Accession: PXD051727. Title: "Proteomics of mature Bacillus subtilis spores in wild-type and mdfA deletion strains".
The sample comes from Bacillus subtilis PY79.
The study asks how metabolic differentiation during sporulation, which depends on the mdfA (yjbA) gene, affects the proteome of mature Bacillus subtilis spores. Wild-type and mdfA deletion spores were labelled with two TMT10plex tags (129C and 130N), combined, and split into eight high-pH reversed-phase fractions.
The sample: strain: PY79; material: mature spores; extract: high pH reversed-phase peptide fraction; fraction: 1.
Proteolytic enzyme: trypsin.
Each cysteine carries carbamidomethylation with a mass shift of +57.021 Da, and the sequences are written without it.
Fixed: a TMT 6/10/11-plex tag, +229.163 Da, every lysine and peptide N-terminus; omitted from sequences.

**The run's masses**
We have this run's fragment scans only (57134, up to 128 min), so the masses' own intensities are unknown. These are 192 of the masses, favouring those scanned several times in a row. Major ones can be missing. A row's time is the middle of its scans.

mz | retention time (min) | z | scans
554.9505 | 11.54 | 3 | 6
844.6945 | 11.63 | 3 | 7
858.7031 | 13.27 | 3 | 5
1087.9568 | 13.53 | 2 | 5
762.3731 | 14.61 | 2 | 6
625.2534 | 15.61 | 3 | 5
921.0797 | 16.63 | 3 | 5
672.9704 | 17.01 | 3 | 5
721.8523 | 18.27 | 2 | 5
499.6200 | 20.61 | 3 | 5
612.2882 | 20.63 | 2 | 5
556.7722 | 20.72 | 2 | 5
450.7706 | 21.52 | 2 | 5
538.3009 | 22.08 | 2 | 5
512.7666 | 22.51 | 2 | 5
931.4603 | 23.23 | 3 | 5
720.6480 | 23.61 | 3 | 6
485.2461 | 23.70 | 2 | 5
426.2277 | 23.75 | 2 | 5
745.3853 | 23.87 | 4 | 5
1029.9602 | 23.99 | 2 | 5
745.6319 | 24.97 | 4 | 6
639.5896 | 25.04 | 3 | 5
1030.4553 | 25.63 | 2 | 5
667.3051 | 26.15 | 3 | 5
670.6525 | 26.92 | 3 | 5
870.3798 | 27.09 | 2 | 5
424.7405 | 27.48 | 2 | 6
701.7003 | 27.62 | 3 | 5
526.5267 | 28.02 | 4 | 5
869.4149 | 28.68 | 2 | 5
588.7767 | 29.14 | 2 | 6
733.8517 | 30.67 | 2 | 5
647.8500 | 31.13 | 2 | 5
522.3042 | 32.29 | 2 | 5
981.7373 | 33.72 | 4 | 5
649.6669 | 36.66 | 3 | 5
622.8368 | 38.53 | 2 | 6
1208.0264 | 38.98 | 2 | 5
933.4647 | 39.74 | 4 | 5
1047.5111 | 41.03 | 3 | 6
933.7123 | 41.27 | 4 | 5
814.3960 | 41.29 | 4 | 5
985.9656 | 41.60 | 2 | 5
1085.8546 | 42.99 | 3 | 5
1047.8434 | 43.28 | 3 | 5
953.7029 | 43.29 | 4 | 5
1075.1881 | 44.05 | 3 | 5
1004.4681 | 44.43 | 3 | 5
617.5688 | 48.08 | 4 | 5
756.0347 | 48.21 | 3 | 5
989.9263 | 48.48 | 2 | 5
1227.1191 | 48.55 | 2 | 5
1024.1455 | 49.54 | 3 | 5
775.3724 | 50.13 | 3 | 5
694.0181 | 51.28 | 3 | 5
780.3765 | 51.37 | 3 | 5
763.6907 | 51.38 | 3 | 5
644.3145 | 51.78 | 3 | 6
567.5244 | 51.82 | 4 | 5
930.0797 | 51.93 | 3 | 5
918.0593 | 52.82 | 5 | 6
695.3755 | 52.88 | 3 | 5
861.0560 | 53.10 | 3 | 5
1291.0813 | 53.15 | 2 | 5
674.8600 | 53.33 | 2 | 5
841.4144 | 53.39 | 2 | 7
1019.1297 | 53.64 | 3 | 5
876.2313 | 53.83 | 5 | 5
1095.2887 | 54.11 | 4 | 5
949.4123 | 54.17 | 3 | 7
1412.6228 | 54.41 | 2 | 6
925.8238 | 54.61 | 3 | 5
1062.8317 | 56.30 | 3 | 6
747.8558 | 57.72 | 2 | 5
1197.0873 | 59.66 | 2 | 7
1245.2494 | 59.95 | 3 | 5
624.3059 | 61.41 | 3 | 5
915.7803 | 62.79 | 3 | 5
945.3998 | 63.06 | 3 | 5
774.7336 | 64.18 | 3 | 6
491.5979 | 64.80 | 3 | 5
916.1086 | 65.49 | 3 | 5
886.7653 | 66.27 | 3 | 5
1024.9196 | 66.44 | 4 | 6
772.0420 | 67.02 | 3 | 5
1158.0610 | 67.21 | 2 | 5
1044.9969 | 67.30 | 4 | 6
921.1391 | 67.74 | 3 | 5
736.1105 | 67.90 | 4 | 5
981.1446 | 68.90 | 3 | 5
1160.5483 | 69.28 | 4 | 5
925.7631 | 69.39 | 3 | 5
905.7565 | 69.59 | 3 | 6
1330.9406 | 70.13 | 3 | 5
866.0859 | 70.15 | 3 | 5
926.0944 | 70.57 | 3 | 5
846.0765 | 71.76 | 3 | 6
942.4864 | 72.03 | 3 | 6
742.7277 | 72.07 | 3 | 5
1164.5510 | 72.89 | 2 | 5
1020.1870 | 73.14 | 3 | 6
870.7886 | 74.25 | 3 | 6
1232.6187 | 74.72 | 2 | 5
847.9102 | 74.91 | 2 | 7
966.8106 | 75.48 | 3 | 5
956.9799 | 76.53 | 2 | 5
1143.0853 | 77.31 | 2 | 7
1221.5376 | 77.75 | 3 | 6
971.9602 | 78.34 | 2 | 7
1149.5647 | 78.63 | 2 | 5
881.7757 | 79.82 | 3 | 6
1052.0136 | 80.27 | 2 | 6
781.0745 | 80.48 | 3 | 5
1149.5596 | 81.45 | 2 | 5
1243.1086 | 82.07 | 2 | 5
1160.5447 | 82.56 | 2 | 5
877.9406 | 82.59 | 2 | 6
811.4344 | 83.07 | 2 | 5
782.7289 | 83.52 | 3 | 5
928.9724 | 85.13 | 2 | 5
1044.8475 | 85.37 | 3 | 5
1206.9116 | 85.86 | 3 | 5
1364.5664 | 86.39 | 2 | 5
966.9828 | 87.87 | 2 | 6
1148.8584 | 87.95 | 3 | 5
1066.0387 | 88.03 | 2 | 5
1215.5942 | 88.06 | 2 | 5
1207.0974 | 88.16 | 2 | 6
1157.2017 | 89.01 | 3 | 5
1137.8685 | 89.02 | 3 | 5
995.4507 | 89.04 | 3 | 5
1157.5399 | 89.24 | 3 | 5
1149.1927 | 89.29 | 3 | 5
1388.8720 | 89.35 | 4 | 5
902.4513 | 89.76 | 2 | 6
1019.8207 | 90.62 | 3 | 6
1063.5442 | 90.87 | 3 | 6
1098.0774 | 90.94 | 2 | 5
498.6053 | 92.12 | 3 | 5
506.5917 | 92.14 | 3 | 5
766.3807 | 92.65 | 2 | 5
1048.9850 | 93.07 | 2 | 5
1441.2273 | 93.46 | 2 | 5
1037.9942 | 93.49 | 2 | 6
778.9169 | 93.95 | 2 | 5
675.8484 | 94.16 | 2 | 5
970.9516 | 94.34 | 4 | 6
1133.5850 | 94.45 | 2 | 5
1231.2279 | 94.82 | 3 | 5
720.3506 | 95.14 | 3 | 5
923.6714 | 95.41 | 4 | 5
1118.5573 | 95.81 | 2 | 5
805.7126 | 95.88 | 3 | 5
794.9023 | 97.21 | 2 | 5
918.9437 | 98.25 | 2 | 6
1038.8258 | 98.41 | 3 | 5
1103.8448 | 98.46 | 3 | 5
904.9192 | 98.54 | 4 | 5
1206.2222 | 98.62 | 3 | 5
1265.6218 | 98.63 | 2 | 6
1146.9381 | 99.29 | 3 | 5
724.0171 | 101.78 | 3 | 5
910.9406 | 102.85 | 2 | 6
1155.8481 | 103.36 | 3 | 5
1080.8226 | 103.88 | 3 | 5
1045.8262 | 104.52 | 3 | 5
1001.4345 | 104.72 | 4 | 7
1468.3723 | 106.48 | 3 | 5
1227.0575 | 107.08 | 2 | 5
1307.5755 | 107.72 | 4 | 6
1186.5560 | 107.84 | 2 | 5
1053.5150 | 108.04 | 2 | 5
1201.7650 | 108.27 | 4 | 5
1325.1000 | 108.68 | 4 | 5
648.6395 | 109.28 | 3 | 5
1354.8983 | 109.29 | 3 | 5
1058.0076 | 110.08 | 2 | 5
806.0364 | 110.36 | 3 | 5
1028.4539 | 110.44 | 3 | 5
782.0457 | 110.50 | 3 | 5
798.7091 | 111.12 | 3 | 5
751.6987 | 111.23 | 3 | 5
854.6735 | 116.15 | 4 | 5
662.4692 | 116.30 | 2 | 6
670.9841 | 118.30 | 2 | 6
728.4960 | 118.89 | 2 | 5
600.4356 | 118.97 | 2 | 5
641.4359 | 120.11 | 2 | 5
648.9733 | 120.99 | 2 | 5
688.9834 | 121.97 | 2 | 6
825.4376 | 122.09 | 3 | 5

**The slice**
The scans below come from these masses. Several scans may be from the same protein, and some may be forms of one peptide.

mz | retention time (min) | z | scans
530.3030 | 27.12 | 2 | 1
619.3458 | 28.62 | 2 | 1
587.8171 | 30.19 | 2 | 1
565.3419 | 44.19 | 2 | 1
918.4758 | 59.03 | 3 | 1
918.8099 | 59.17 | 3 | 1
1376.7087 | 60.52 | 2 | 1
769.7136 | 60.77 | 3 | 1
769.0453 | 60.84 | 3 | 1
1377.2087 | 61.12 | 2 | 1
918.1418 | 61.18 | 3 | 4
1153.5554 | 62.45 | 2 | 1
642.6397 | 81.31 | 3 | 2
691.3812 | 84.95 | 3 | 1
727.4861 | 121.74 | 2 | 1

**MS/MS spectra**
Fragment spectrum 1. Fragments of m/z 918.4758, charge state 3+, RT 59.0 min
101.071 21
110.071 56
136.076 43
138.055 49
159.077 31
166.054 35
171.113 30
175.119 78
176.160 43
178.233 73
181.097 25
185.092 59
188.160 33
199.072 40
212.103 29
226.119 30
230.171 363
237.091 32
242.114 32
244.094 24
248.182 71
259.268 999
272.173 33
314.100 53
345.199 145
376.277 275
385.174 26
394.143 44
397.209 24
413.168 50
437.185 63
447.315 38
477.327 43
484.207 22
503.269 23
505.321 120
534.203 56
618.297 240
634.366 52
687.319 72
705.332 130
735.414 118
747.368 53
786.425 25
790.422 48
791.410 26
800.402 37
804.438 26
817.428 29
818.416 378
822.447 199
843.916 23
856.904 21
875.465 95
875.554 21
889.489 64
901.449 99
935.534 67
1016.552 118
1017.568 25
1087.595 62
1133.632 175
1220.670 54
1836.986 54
Fragment annotation: 376.277 -> y1 +K; 505.321 -> y2 +E; 634.366 -> y3 +E; 735.414 -> y4 +T; 822.447 -> y5 +S; 935.534 -> y6 +L; 1133.632 -> y8 +PT; 1220.670 -> y9 +S; 345.199 -> b1 +N[Deamidated]; 503.269 -> b3 +GT; 618.297 -> b4 +D; 705.332 -> b5 +S; 818.416 -> b6 +L; 1016.552 -> b8 +VV; 1087.595 -> b9 +A; 804.438 -> y5-18; 687.319 -> b5-18; 800.402 -> b6-18; 790.422 -> a6; 159.077 -> int. GT; 171.113 -> int. VA; 185.092 -> int. SP; 230.171 -> tag ion
Match: N[Deamidated]GTDSLVVAGTTGESPTLSTEEK as its M+1 isotope [0.90]
Protein: 4-hydroxy-tetrahydrodipicolinate synthase (dapA, Q04796)

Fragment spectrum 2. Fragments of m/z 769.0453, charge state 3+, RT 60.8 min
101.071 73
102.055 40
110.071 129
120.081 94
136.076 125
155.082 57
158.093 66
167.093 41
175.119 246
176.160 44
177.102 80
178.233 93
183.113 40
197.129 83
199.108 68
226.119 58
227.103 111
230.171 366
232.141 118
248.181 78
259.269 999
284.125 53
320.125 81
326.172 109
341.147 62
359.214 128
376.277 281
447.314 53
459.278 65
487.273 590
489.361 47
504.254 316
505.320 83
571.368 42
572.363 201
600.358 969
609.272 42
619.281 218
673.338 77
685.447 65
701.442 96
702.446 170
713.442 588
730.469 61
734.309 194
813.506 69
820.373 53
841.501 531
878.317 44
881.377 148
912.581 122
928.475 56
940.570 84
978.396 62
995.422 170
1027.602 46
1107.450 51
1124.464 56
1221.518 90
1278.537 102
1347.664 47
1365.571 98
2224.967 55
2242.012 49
Fragment annotation: 175.119 -> y1 +R; 232.141 -> y2 +G; 504.254 -> y5 +SNA; 619.281 -> y6 +D; 734.309 -> y7 +D; 881.377 -> y8 +F; 995.422 -> y9 +N; 1124.464 -> y10 +E; 1221.518 -> y11 +P; 1278.537 -> y12 +G; 1365.571 -> y13 +S; 359.214 -> b1 +E; 487.273 -> b2 +Q; 600.358 -> b3 +L; 713.442 -> b4 +I; 841.501 -> b5 +Q; 940.570 -> b6 +V; 1027.602 -> b7 +S; 158.093 -> y1-17; 978.396 -> y9-17; 459.278 -> a2; 572.363 -> a3; 685.447 -> a4; 813.506 -> a5; 155.082 -> int. GP; 199.108 -> int. PE-28; 227.103 -> int. PE; 284.125 -> int. GPE; 341.147 -> int. PEN; 101.071 -> immonium Q; 102.055 -> immonium E; 120.081 -> immonium F; 230.171 -> tag ion
Match: EQLIQVSGPENFDDSNAGR [0.99]
Protein: Glycolate oxidase subunit GlcD (glcD, P94535)

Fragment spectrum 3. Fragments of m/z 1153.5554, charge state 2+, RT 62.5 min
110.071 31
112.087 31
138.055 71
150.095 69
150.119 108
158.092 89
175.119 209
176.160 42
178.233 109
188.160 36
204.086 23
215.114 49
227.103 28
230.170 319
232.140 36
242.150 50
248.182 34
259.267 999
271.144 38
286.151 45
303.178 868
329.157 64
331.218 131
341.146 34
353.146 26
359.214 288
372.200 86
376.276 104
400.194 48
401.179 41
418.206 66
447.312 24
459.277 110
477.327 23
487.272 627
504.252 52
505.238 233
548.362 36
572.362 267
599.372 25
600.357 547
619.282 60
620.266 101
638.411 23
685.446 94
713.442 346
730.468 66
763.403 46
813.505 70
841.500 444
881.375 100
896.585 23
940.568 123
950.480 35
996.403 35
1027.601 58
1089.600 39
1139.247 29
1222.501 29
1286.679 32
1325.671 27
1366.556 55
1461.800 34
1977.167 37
Relative to scan 2, this peptide measures about 0.98 Da heavier. The peaks in common include that scan's b2, b3, b4, b5, b6, b7, y1 and y2. Moved by the same mass: scan 2's y5 to 505.238, y6 to 620.266, y9 to 996.403, y11 to 1222.501, y13 to 1366.556.
Fragment annotation: 175.119 -> y1 +R; 232.140 -> y2 +G; 303.178 -> y3 +A; 418.206 -> y4 +N[Deamidated]; 505.238 -> y5 +S; 620.266 -> y6 +D; 996.403 -> y9 +NFD; 1222.501 -> y11 +PE; 1366.556 -> y13 +SG; 359.214 -> b1 +E; 487.272 -> b2 +Q; 600.357 -> b3 +L; 713.442 -> b4 +I; 841.500 -> b5 +Q; 940.568 -> b6 +V; 1027.601 -> b7 +S; 158.092 -> y1-17; 215.114 -> y2-17; 286.151 -> y3-17; 400.194 -> y4-18; 401.179 -> y4-17; 331.218 -> a1; 459.277 -> a2; 572.362 -> a3; 685.446 -> a4; 813.505 -> a5; 227.103 -> int. PE; 242.150 -> int. QL; 341.146 -> int. PEN; 112.087 -> immonium R-17; 230.170 -> tag ion
Match: EQLIQVSGPENFDDSN[Deamidated]AGR [0.98]
Protein: Glycolate oxidase subunit GlcD (glcD, P94535)

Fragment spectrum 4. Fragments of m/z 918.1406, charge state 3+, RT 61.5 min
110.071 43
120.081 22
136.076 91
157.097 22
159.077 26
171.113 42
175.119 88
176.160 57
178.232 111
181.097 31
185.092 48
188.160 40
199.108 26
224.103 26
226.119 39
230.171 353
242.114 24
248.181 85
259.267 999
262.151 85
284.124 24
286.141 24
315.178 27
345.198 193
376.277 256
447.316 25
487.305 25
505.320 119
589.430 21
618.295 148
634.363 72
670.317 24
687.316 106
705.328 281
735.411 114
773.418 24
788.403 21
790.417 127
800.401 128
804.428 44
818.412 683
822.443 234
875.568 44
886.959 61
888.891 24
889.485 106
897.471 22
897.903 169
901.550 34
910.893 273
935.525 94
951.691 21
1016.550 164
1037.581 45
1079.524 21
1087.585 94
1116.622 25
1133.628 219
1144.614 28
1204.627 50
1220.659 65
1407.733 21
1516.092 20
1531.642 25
Fragment annotation: 376.277 -> y1 +K; 505.320 -> y2 +E; 634.363 -> y3 +E; 735.411 -> y4 +T; 822.443 -> y5 +S; 935.525 -> y6 +L; 1133.628 -> y8 +PT; 1220.659 -> y9 +S; 1204.627 -> y22^2+; 345.198 -> b1 +N[Deamidated]; 618.295 -> b4 +GTD; 705.328 -> b5 +S; 818.412 -> b6 +L; 1016.550 -> b8 +VV; 1087.585 -> b9 +A; 1144.614 -> b10 +G; 487.305 -> y2-18; 804.428 -> y5-18; 687.316 -> b5-18; 800.401 -> b6-18; 790.417 -> a6; 157.097 -> int. SP-28; 159.077 -> int. GT; 171.113 -> int. VA; 181.097 -> int. PT-18; 185.092 -> int. SP; 199.108 -> int. PT; 286.141 -> int. SPT; 230.171 -> tag ion
Match: N[Deamidated]GTDSLVVAGTTGESPTLSTEEK [0.99]
Protein: 4-hydroxy-tetrahydrodipicolinate synthase (dapA, Q04796)

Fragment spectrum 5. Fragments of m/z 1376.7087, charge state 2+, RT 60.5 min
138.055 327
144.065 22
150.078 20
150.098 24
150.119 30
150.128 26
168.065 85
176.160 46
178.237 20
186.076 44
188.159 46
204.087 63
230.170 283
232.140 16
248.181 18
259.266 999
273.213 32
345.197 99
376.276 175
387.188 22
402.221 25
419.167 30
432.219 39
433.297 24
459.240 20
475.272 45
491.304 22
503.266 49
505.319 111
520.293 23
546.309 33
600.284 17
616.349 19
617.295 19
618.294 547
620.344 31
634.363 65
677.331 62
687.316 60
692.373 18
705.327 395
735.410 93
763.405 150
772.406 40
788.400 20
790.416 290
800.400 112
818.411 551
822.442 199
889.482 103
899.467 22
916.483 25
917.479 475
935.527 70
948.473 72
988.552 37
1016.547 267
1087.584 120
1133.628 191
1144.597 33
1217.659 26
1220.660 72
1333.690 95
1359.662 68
The same neutral mass as scan 4, in a different charge state. Recurring here: scan 4's y1, y2, y3, y4, y5, y6, y8 and y9.
Fragment annotation: 376.276 -> y1 +K; 505.319 -> y2 +E; 634.363 -> y3 +E; 735.410 -> y4 +T; 822.442 -> y5 +S; 935.527 -> y6 +L; 1133.628 -> y8 +PT; 1220.660 -> y9 +S; 345.197 -> b1 +N[Deamidated]; 402.221 -> b2 +G; 503.266 -> b3 +T; 618.294 -> b4 +D; 705.327 -> b5 +S; 818.411 -> b6 +L; 917.479 -> b7 +V; 1016.547 -> b8 +V; 1087.584 -> b9 +A; 1144.597 -> b10 +G; 616.349 -> y3-18; 600.284 -> b4-18; 687.316 -> b5-18; 800.400 -> b6-18; 899.467 -> b7-18; 475.272 -> a3; 677.331 -> a5; 790.416 -> a6; 889.482 -> a7; 988.552 -> a8; 230.170 -> tag ion
Match: N[Deamidated]GTDSLVVAGTTGESPTLSTEEK [0.99]
Protein: 4-hydroxy-tetrahydrodipicolinate synthase (dapA, Q04796)

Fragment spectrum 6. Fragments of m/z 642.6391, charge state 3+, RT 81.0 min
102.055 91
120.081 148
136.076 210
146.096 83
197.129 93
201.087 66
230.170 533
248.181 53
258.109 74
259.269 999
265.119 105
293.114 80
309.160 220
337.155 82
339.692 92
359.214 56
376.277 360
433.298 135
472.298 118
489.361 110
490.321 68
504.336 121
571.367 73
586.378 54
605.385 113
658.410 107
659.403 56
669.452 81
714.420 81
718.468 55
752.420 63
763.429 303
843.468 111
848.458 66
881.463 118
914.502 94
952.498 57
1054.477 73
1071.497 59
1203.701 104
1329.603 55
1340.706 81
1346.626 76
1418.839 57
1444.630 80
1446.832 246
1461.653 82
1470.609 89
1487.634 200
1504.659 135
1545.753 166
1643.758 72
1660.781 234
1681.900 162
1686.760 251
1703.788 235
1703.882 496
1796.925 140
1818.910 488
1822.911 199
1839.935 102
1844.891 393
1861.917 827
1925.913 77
Fragment annotation: none made
Match: no reliable match

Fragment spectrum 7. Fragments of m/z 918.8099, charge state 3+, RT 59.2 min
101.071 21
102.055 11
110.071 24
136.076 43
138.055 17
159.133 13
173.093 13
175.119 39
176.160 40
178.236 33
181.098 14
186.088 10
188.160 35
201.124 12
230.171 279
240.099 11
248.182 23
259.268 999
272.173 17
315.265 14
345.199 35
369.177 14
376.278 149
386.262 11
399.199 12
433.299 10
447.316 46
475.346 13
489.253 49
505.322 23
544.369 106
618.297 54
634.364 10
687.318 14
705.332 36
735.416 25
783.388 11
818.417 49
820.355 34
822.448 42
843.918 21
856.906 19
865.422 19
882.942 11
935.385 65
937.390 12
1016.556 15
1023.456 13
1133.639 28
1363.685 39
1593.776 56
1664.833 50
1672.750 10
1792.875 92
Fragment annotation: 376.278 -> y1 +K; 505.322 -> y2 +E; 634.364 -> y3 +E; 735.416 -> y4 +T; 822.448 -> y5 +S; 1133.639 -> y8 +PTL; 345.199 -> b1 +N[Deamidated]; 618.297 -> b4 +GTD; 705.332 -> b5 +S; 818.417 -> b6 +L; 1016.556 -> b8 +VV; 687.318 -> b5-18; 102.055 -> immonium E; 230.171 -> tag ion
Match: N[Deamidated]GTDSLVVAGTTGESPTLSTEEK as its M+2 isotope [0.90]
Protein: 4-hydroxy-tetrahydrodipicolinate synthase (dapA, Q04796)

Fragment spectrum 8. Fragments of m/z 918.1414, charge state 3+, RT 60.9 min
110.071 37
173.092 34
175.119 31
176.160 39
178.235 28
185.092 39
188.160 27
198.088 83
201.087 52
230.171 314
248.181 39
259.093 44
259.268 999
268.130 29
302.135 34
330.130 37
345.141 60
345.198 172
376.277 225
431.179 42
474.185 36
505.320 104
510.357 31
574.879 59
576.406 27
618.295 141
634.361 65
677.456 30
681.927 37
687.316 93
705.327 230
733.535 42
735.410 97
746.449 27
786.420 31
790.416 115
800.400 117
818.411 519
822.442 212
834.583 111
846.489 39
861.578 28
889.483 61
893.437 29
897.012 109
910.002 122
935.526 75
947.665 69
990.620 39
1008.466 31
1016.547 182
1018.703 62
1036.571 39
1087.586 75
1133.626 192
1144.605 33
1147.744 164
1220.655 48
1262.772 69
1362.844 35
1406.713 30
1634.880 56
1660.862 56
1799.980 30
Same neutral mass as scan 5, in a different charge state and at about the same time. Shared peaks include that scan's y1, y2, y3, y4, y5, y6, y8 and y9.
Fragment annotation: 376.277 -> y1 +K; 505.320 -> y2 +E; 634.361 -> y3 +E; 735.410 -> y4 +T; 822.442 -> y5 +S; 935.526 -> y6 +L; 1036.571 -> y7 +T; 1133.626 -> y8 +P; 1220.655 -> y9 +S; 1406.713 -> y11 +GE; 345.198 -> b1 +N[Deamidated]; 618.295 -> b4 +GTD; 705.327 -> b5 +S; 818.411 -> b6 +L; 1016.547 -> b8 +VV; 1087.586 -> b9 +A; 1144.605 -> b10 +G; 687.316 -> b5-18; 800.400 -> b6-18; 790.416 -> a6; 185.092 -> int. SP; 259.093 -> int. EE; 230.171 -> tag ion
Match: N[Deamidated]GTDSLVVAGTTGESPTLSTEEK [0.99]
Protein: 4-hydroxy-tetrahydrodipicolinate synthase (dapA, Q04796)

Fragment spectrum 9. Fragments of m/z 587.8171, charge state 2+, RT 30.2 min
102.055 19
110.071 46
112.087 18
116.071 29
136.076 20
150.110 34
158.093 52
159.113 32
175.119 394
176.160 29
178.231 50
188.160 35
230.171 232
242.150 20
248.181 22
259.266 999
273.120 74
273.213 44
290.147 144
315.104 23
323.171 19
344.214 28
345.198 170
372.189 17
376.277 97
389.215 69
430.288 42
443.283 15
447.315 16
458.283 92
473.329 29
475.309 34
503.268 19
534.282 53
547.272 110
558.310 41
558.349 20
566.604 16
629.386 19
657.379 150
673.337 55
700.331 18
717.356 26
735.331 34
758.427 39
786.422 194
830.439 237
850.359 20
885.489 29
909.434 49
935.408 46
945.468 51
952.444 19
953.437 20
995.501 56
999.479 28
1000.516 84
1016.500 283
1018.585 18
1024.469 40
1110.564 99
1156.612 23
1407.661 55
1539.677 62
Fragment annotation: 175.119 -> y1 +R; 290.147 -> y2 +D; 389.215 -> y3 +V; 717.356 -> y6 +QAE; 830.439 -> y7 +I; 345.198 -> b1 +D; 458.283 -> b2 +I; 657.379 -> b4 +QA; 786.422 -> b5 +E; 885.489 -> b6 +V; 1000.516 -> b7 +D; 158.093 -> y1-17; 273.120 -> y2-17; 372.189 -> y3-17; 700.331 -> y6-17; 430.288 -> a2; 558.349 -> a3; 629.386 -> a4; 758.427 -> a5; 102.055 -> immonium E; 112.087 -> immonium R-17; 230.171 -> tag ion
Match: DIQAEVDR [0.99]
Protein: Uncharacterized protein YpjD (ypjD, P42979)

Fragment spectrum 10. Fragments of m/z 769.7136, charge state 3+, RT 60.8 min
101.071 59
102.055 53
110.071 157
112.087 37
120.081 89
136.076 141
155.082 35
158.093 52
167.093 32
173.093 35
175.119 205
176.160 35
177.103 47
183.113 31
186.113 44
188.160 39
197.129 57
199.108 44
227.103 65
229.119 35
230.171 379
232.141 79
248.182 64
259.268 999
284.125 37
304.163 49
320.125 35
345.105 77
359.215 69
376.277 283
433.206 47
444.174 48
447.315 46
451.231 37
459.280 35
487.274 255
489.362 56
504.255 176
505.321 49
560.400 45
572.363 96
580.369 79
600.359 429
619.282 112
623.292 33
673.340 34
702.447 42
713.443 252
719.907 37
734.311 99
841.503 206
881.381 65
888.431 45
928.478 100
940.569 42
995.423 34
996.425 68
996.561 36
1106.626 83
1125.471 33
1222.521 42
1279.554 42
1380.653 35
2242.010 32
Fragment annotation: 175.119 -> y1 +R; 232.141 -> y2 +G; 504.255 -> y5 +SNA; 619.282 -> y6 +D; 734.311 -> y7 +D; 881.381 -> y8 +F; 995.423 -> y9 +N; 359.215 -> b1 +E; 487.274 -> b2 +Q; 600.359 -> b3 +L; 713.443 -> b4 +I; 841.503 -> b5 +Q; 940.569 -> b6 +V; 158.093 -> y1-17; 459.280 -> a2; 572.363 -> a3; 284.125 -> int. GPE; 101.071 -> immonium Q; 102.055 -> immonium E; 112.087 -> immonium R-17; 120.081 -> immonium F; 230.171 -> tag ion; 996.425 -> y9 M+1
Match: EQLIQVSGPENFDDSNAGR as its M+2 isotope [0.99]
Protein: Glycolate oxidase subunit GlcD (glcD, P94535)

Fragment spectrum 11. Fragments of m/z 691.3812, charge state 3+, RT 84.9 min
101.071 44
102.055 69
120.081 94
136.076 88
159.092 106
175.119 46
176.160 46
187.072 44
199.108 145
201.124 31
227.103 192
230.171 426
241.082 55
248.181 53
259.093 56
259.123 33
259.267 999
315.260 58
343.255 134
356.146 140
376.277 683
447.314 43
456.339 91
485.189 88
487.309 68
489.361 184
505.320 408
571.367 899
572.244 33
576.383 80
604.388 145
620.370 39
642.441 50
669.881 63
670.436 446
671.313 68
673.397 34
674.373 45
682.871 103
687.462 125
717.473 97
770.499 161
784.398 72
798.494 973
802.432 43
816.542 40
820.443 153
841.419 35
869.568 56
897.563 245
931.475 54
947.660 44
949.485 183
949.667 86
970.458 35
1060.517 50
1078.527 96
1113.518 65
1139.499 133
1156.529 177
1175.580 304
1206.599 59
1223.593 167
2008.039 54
Fragment annotation: 376.277 -> y1 +K; 505.320 -> y2 +E; 820.443 -> y4 +EW; 949.485 -> y5 +E; 1078.527 -> y6 +E; 1175.580 -> y7 +P; 343.255 -> b1 +I; 456.339 -> b2 +L; 571.367 -> b3 +D; 670.436 -> b4 +V; 798.494 -> b5 +Q; 897.563 -> b6 +V; 487.309 -> y2-18; 674.373 -> y3-17; 802.432 -> y4-18; 931.475 -> y5-18; 1060.517 -> y6-18; 315.260 -> a1; 642.441 -> a4; 770.499 -> a5; 869.568 -> a6; 199.108 -> int. PE-28; 227.103 -> int. PE; 241.082 -> int. EE-18; 259.093 -> int. EE; 356.146 -> int. PEE; 485.189 -> int. PEEE; 101.071 -> immonium Q; 102.055 -> immonium E; 159.092 -> immonium W; 230.171 -> tag ion
Match: ILDVQVPEEEWEK [0.99]
Protein: Dihydroxy-acid dehydratase (ilvD, P51785)

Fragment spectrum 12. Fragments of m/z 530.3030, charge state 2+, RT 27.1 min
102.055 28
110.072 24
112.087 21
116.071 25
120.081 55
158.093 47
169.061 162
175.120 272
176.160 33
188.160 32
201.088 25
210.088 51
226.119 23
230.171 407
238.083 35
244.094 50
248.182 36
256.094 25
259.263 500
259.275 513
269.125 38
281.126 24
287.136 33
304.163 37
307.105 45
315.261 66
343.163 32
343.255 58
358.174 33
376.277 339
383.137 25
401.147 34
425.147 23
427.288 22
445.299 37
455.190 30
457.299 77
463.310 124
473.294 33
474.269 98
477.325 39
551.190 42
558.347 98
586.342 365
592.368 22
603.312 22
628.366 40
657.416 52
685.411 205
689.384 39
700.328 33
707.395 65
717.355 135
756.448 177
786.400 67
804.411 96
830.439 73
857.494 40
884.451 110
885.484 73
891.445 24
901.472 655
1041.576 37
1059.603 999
Fragment annotation: 175.120 -> y1 +R; 304.163 -> y2 +E; 474.269 -> y4 +VA; 603.312 -> y5 +E; 717.355 -> y6 +N; 343.255 -> b1 +I; 457.299 -> b2 +N; 586.342 -> b3 +E; 685.411 -> b4 +V; 756.448 -> b5 +A; 885.484 -> b6 +E; 158.093 -> y1-17; 287.136 -> y2-17; 358.174 -> y3-17; 700.328 -> y6-17; 315.261 -> a1; 558.347 -> a3; 657.416 -> a4; 857.494 -> a6; 1059.603 -> prec; 343.163 -> int. NEV; 102.055 -> immonium E; 112.087 -> immonium R-17; 230.171 -> tag ion
Match: INEVAER [0.99]
Protein: Dihydroxy-acid dehydratase (ilvD, P51785)

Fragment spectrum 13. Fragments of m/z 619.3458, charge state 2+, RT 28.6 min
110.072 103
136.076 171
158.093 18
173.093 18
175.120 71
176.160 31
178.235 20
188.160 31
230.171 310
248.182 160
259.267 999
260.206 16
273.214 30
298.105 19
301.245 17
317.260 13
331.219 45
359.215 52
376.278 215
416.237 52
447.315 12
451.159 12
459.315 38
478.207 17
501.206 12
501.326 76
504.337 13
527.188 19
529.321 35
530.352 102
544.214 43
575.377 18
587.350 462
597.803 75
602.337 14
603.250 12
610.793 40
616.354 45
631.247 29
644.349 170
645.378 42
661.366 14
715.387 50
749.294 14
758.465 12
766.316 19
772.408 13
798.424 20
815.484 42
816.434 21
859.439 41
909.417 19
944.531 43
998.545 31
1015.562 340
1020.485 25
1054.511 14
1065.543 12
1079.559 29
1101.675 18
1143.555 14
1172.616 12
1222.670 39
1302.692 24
Fragment annotation: 376.278 -> y1 +K; 359.215 -> b1 +E; 416.237 -> b2 +G; 529.321 -> b3 +I; 644.349 -> b4 +D; 715.387 -> b5 +A; 459.315 -> y2-64; 530.352 -> y3-64; 645.378 -> y4-64; 758.465 -> y5-64; 815.484 -> y6-64; 798.424 -> b6-64; 331.219 -> a1; 501.326 -> a3; 616.354 -> a4; 587.350 -> prec-64^2+; 230.171 -> tag ion
Match: EGIDAM[Oxidation]K [0.98]
Protein: Glycolate oxidase subunit GlcD (glcD, P94535)

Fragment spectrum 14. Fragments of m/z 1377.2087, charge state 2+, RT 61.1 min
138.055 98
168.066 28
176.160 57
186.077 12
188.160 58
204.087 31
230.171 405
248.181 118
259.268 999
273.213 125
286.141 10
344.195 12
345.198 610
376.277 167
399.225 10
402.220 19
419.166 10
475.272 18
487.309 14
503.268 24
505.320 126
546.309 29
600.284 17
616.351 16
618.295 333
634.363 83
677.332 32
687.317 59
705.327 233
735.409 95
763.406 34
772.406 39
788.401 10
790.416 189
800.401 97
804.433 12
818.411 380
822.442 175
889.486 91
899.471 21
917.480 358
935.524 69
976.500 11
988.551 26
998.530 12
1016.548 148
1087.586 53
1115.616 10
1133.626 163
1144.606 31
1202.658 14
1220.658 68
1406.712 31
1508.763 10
Fragment annotation: 376.277 -> y1 +K; 505.320 -> y2 +E; 634.363 -> y3 +E; 735.409 -> y4 +T; 822.442 -> y5 +S; 935.524 -> y6 +L; 1133.626 -> y8 +PT; 1220.658 -> y9 +S; 1406.712 -> y11 +GE; 345.198 -> b1 +N[Deamidated]; 402.220 -> b2 +G; 503.268 -> b3 +T; 618.295 -> b4 +D; 705.327 -> b5 +S; 818.411 -> b6 +L; 917.480 -> b7 +V; 1016.548 -> b8 +V; 1087.586 -> b9 +A; 1144.606 -> b10 +G; 487.309 -> y2-18; 616.351 -> y3-18; 804.433 -> y5-18; 1115.616 -> y8-18; 1202.658 -> y9-18; 600.284 -> b4-18; 687.317 -> b5-18; 800.401 -> b6-18; 899.471 -> b7-18; 998.530 -> b8-18; 475.272 -> a3; 677.332 -> a5; 790.416 -> a6; 889.486 -> a7; 988.551 -> a8; 286.141 -> int. SPT; 399.225 -> int. SPTL; 230.171 -> tag ion
Match: N[Deamidated]GTDSLVVAGTTGESPTLSTEEK as its M+1 isotope [0.90]
Protein: 4-hydroxy-tetrahydrodipicolinate synthase (dapA, Q04796)

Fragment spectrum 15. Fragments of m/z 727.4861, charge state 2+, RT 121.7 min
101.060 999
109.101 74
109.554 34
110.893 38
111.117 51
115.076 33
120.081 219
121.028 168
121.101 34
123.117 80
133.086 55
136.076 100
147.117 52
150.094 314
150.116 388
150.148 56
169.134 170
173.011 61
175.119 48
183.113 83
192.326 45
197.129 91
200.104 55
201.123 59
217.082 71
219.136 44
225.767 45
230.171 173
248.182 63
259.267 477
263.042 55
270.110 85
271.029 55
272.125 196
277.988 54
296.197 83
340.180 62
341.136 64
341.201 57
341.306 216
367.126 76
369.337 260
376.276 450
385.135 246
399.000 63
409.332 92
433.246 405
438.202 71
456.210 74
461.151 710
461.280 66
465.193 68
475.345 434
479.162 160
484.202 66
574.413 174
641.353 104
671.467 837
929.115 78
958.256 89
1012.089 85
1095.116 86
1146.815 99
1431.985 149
Fragment annotation: none made
Match: no confident match

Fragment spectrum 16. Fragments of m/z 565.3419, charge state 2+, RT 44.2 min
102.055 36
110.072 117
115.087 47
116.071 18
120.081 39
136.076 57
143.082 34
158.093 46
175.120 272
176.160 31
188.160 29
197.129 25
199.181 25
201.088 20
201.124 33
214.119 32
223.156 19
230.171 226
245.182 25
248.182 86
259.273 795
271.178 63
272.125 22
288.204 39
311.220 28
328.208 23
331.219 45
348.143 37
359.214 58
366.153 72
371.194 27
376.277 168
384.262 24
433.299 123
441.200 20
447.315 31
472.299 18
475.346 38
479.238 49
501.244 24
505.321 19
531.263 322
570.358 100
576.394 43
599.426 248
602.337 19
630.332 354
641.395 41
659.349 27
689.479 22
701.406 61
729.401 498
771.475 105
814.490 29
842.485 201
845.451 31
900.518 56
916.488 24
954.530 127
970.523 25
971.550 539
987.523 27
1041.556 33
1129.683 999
Fragment annotation: 175.120 -> y1 +R; 288.204 -> y2 +I; 599.426 -> y5 +VVI; 771.475 -> y7 +GD; 359.214 -> b1 +E; 531.263 -> b3 +GD; 630.332 -> b4 +V; 729.401 -> b5 +V; 842.485 -> b6 +I; 158.093 -> y1-17; 271.178 -> y2-17; 384.262 -> y3-17; 331.219 -> a1; 602.337 -> a4; 701.406 -> a5; 814.490 -> a6; 1129.683 -> prec; 272.125 -> int. GDV; 371.194 -> int. GDVV; 102.055 -> immonium E; 230.171 -> tag ion
Match: EGDVVIIR [0.99]
Protein: Dihydroxy-acid dehydratase (ilvD, P51785)

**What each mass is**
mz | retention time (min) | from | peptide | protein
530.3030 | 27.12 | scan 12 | INEVAER | ilvD
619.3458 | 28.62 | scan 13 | EGIDAM[Oxidation]K | glcD
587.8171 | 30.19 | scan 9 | DIQAEVDR | ypjD
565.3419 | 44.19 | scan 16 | EGDVVIIR | ilvD
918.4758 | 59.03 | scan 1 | N[Deamidated]GTDSLVVAGTTGESPTLSTEEK as its M+1 isotope | dapA
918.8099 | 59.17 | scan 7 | N[Deamidated]GTDSLVVAGTTGESPTLSTEEK as its M+2 isotope | dapA
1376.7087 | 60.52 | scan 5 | N[Deamidated]GTDSLVVAGTTGESPTLSTEEK | dapA
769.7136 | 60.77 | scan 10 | EQLIQVSGPENFDDSNAGR as its M+2 isotope | glcD
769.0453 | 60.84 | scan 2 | EQLIQVSGPENFDDSNAGR | glcD
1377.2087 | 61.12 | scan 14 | N[Deamidated]GTDSLVVAGTTGESPTLSTEEK as its M+1 isotope | dapA
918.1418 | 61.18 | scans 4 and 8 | N[Deamidated]GTDSLVVAGTTGESPTLSTEEK | dapA
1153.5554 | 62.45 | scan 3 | EQLIQVSGPENFDDSN[Deamidated]AGR | glcD
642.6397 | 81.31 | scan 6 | unknown | -
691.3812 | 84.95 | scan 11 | ILDVQVPEEEWEK | ilvD
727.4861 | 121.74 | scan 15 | unknown | -

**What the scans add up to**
- Scans 2, 3, 10 and 13: 2 peptides of Glycolate oxidase subunit GlcD (glcD, P94535). These scans cover residues 8-26 and 434-440 of its 470 residues.
- Scans 11, 12 and 16: 3 peptides of Dihydroxy-acid dehydratase (ilvD, P51785). These scans cover residues 294-300, 428-435 and 511-523 of its 558 residues.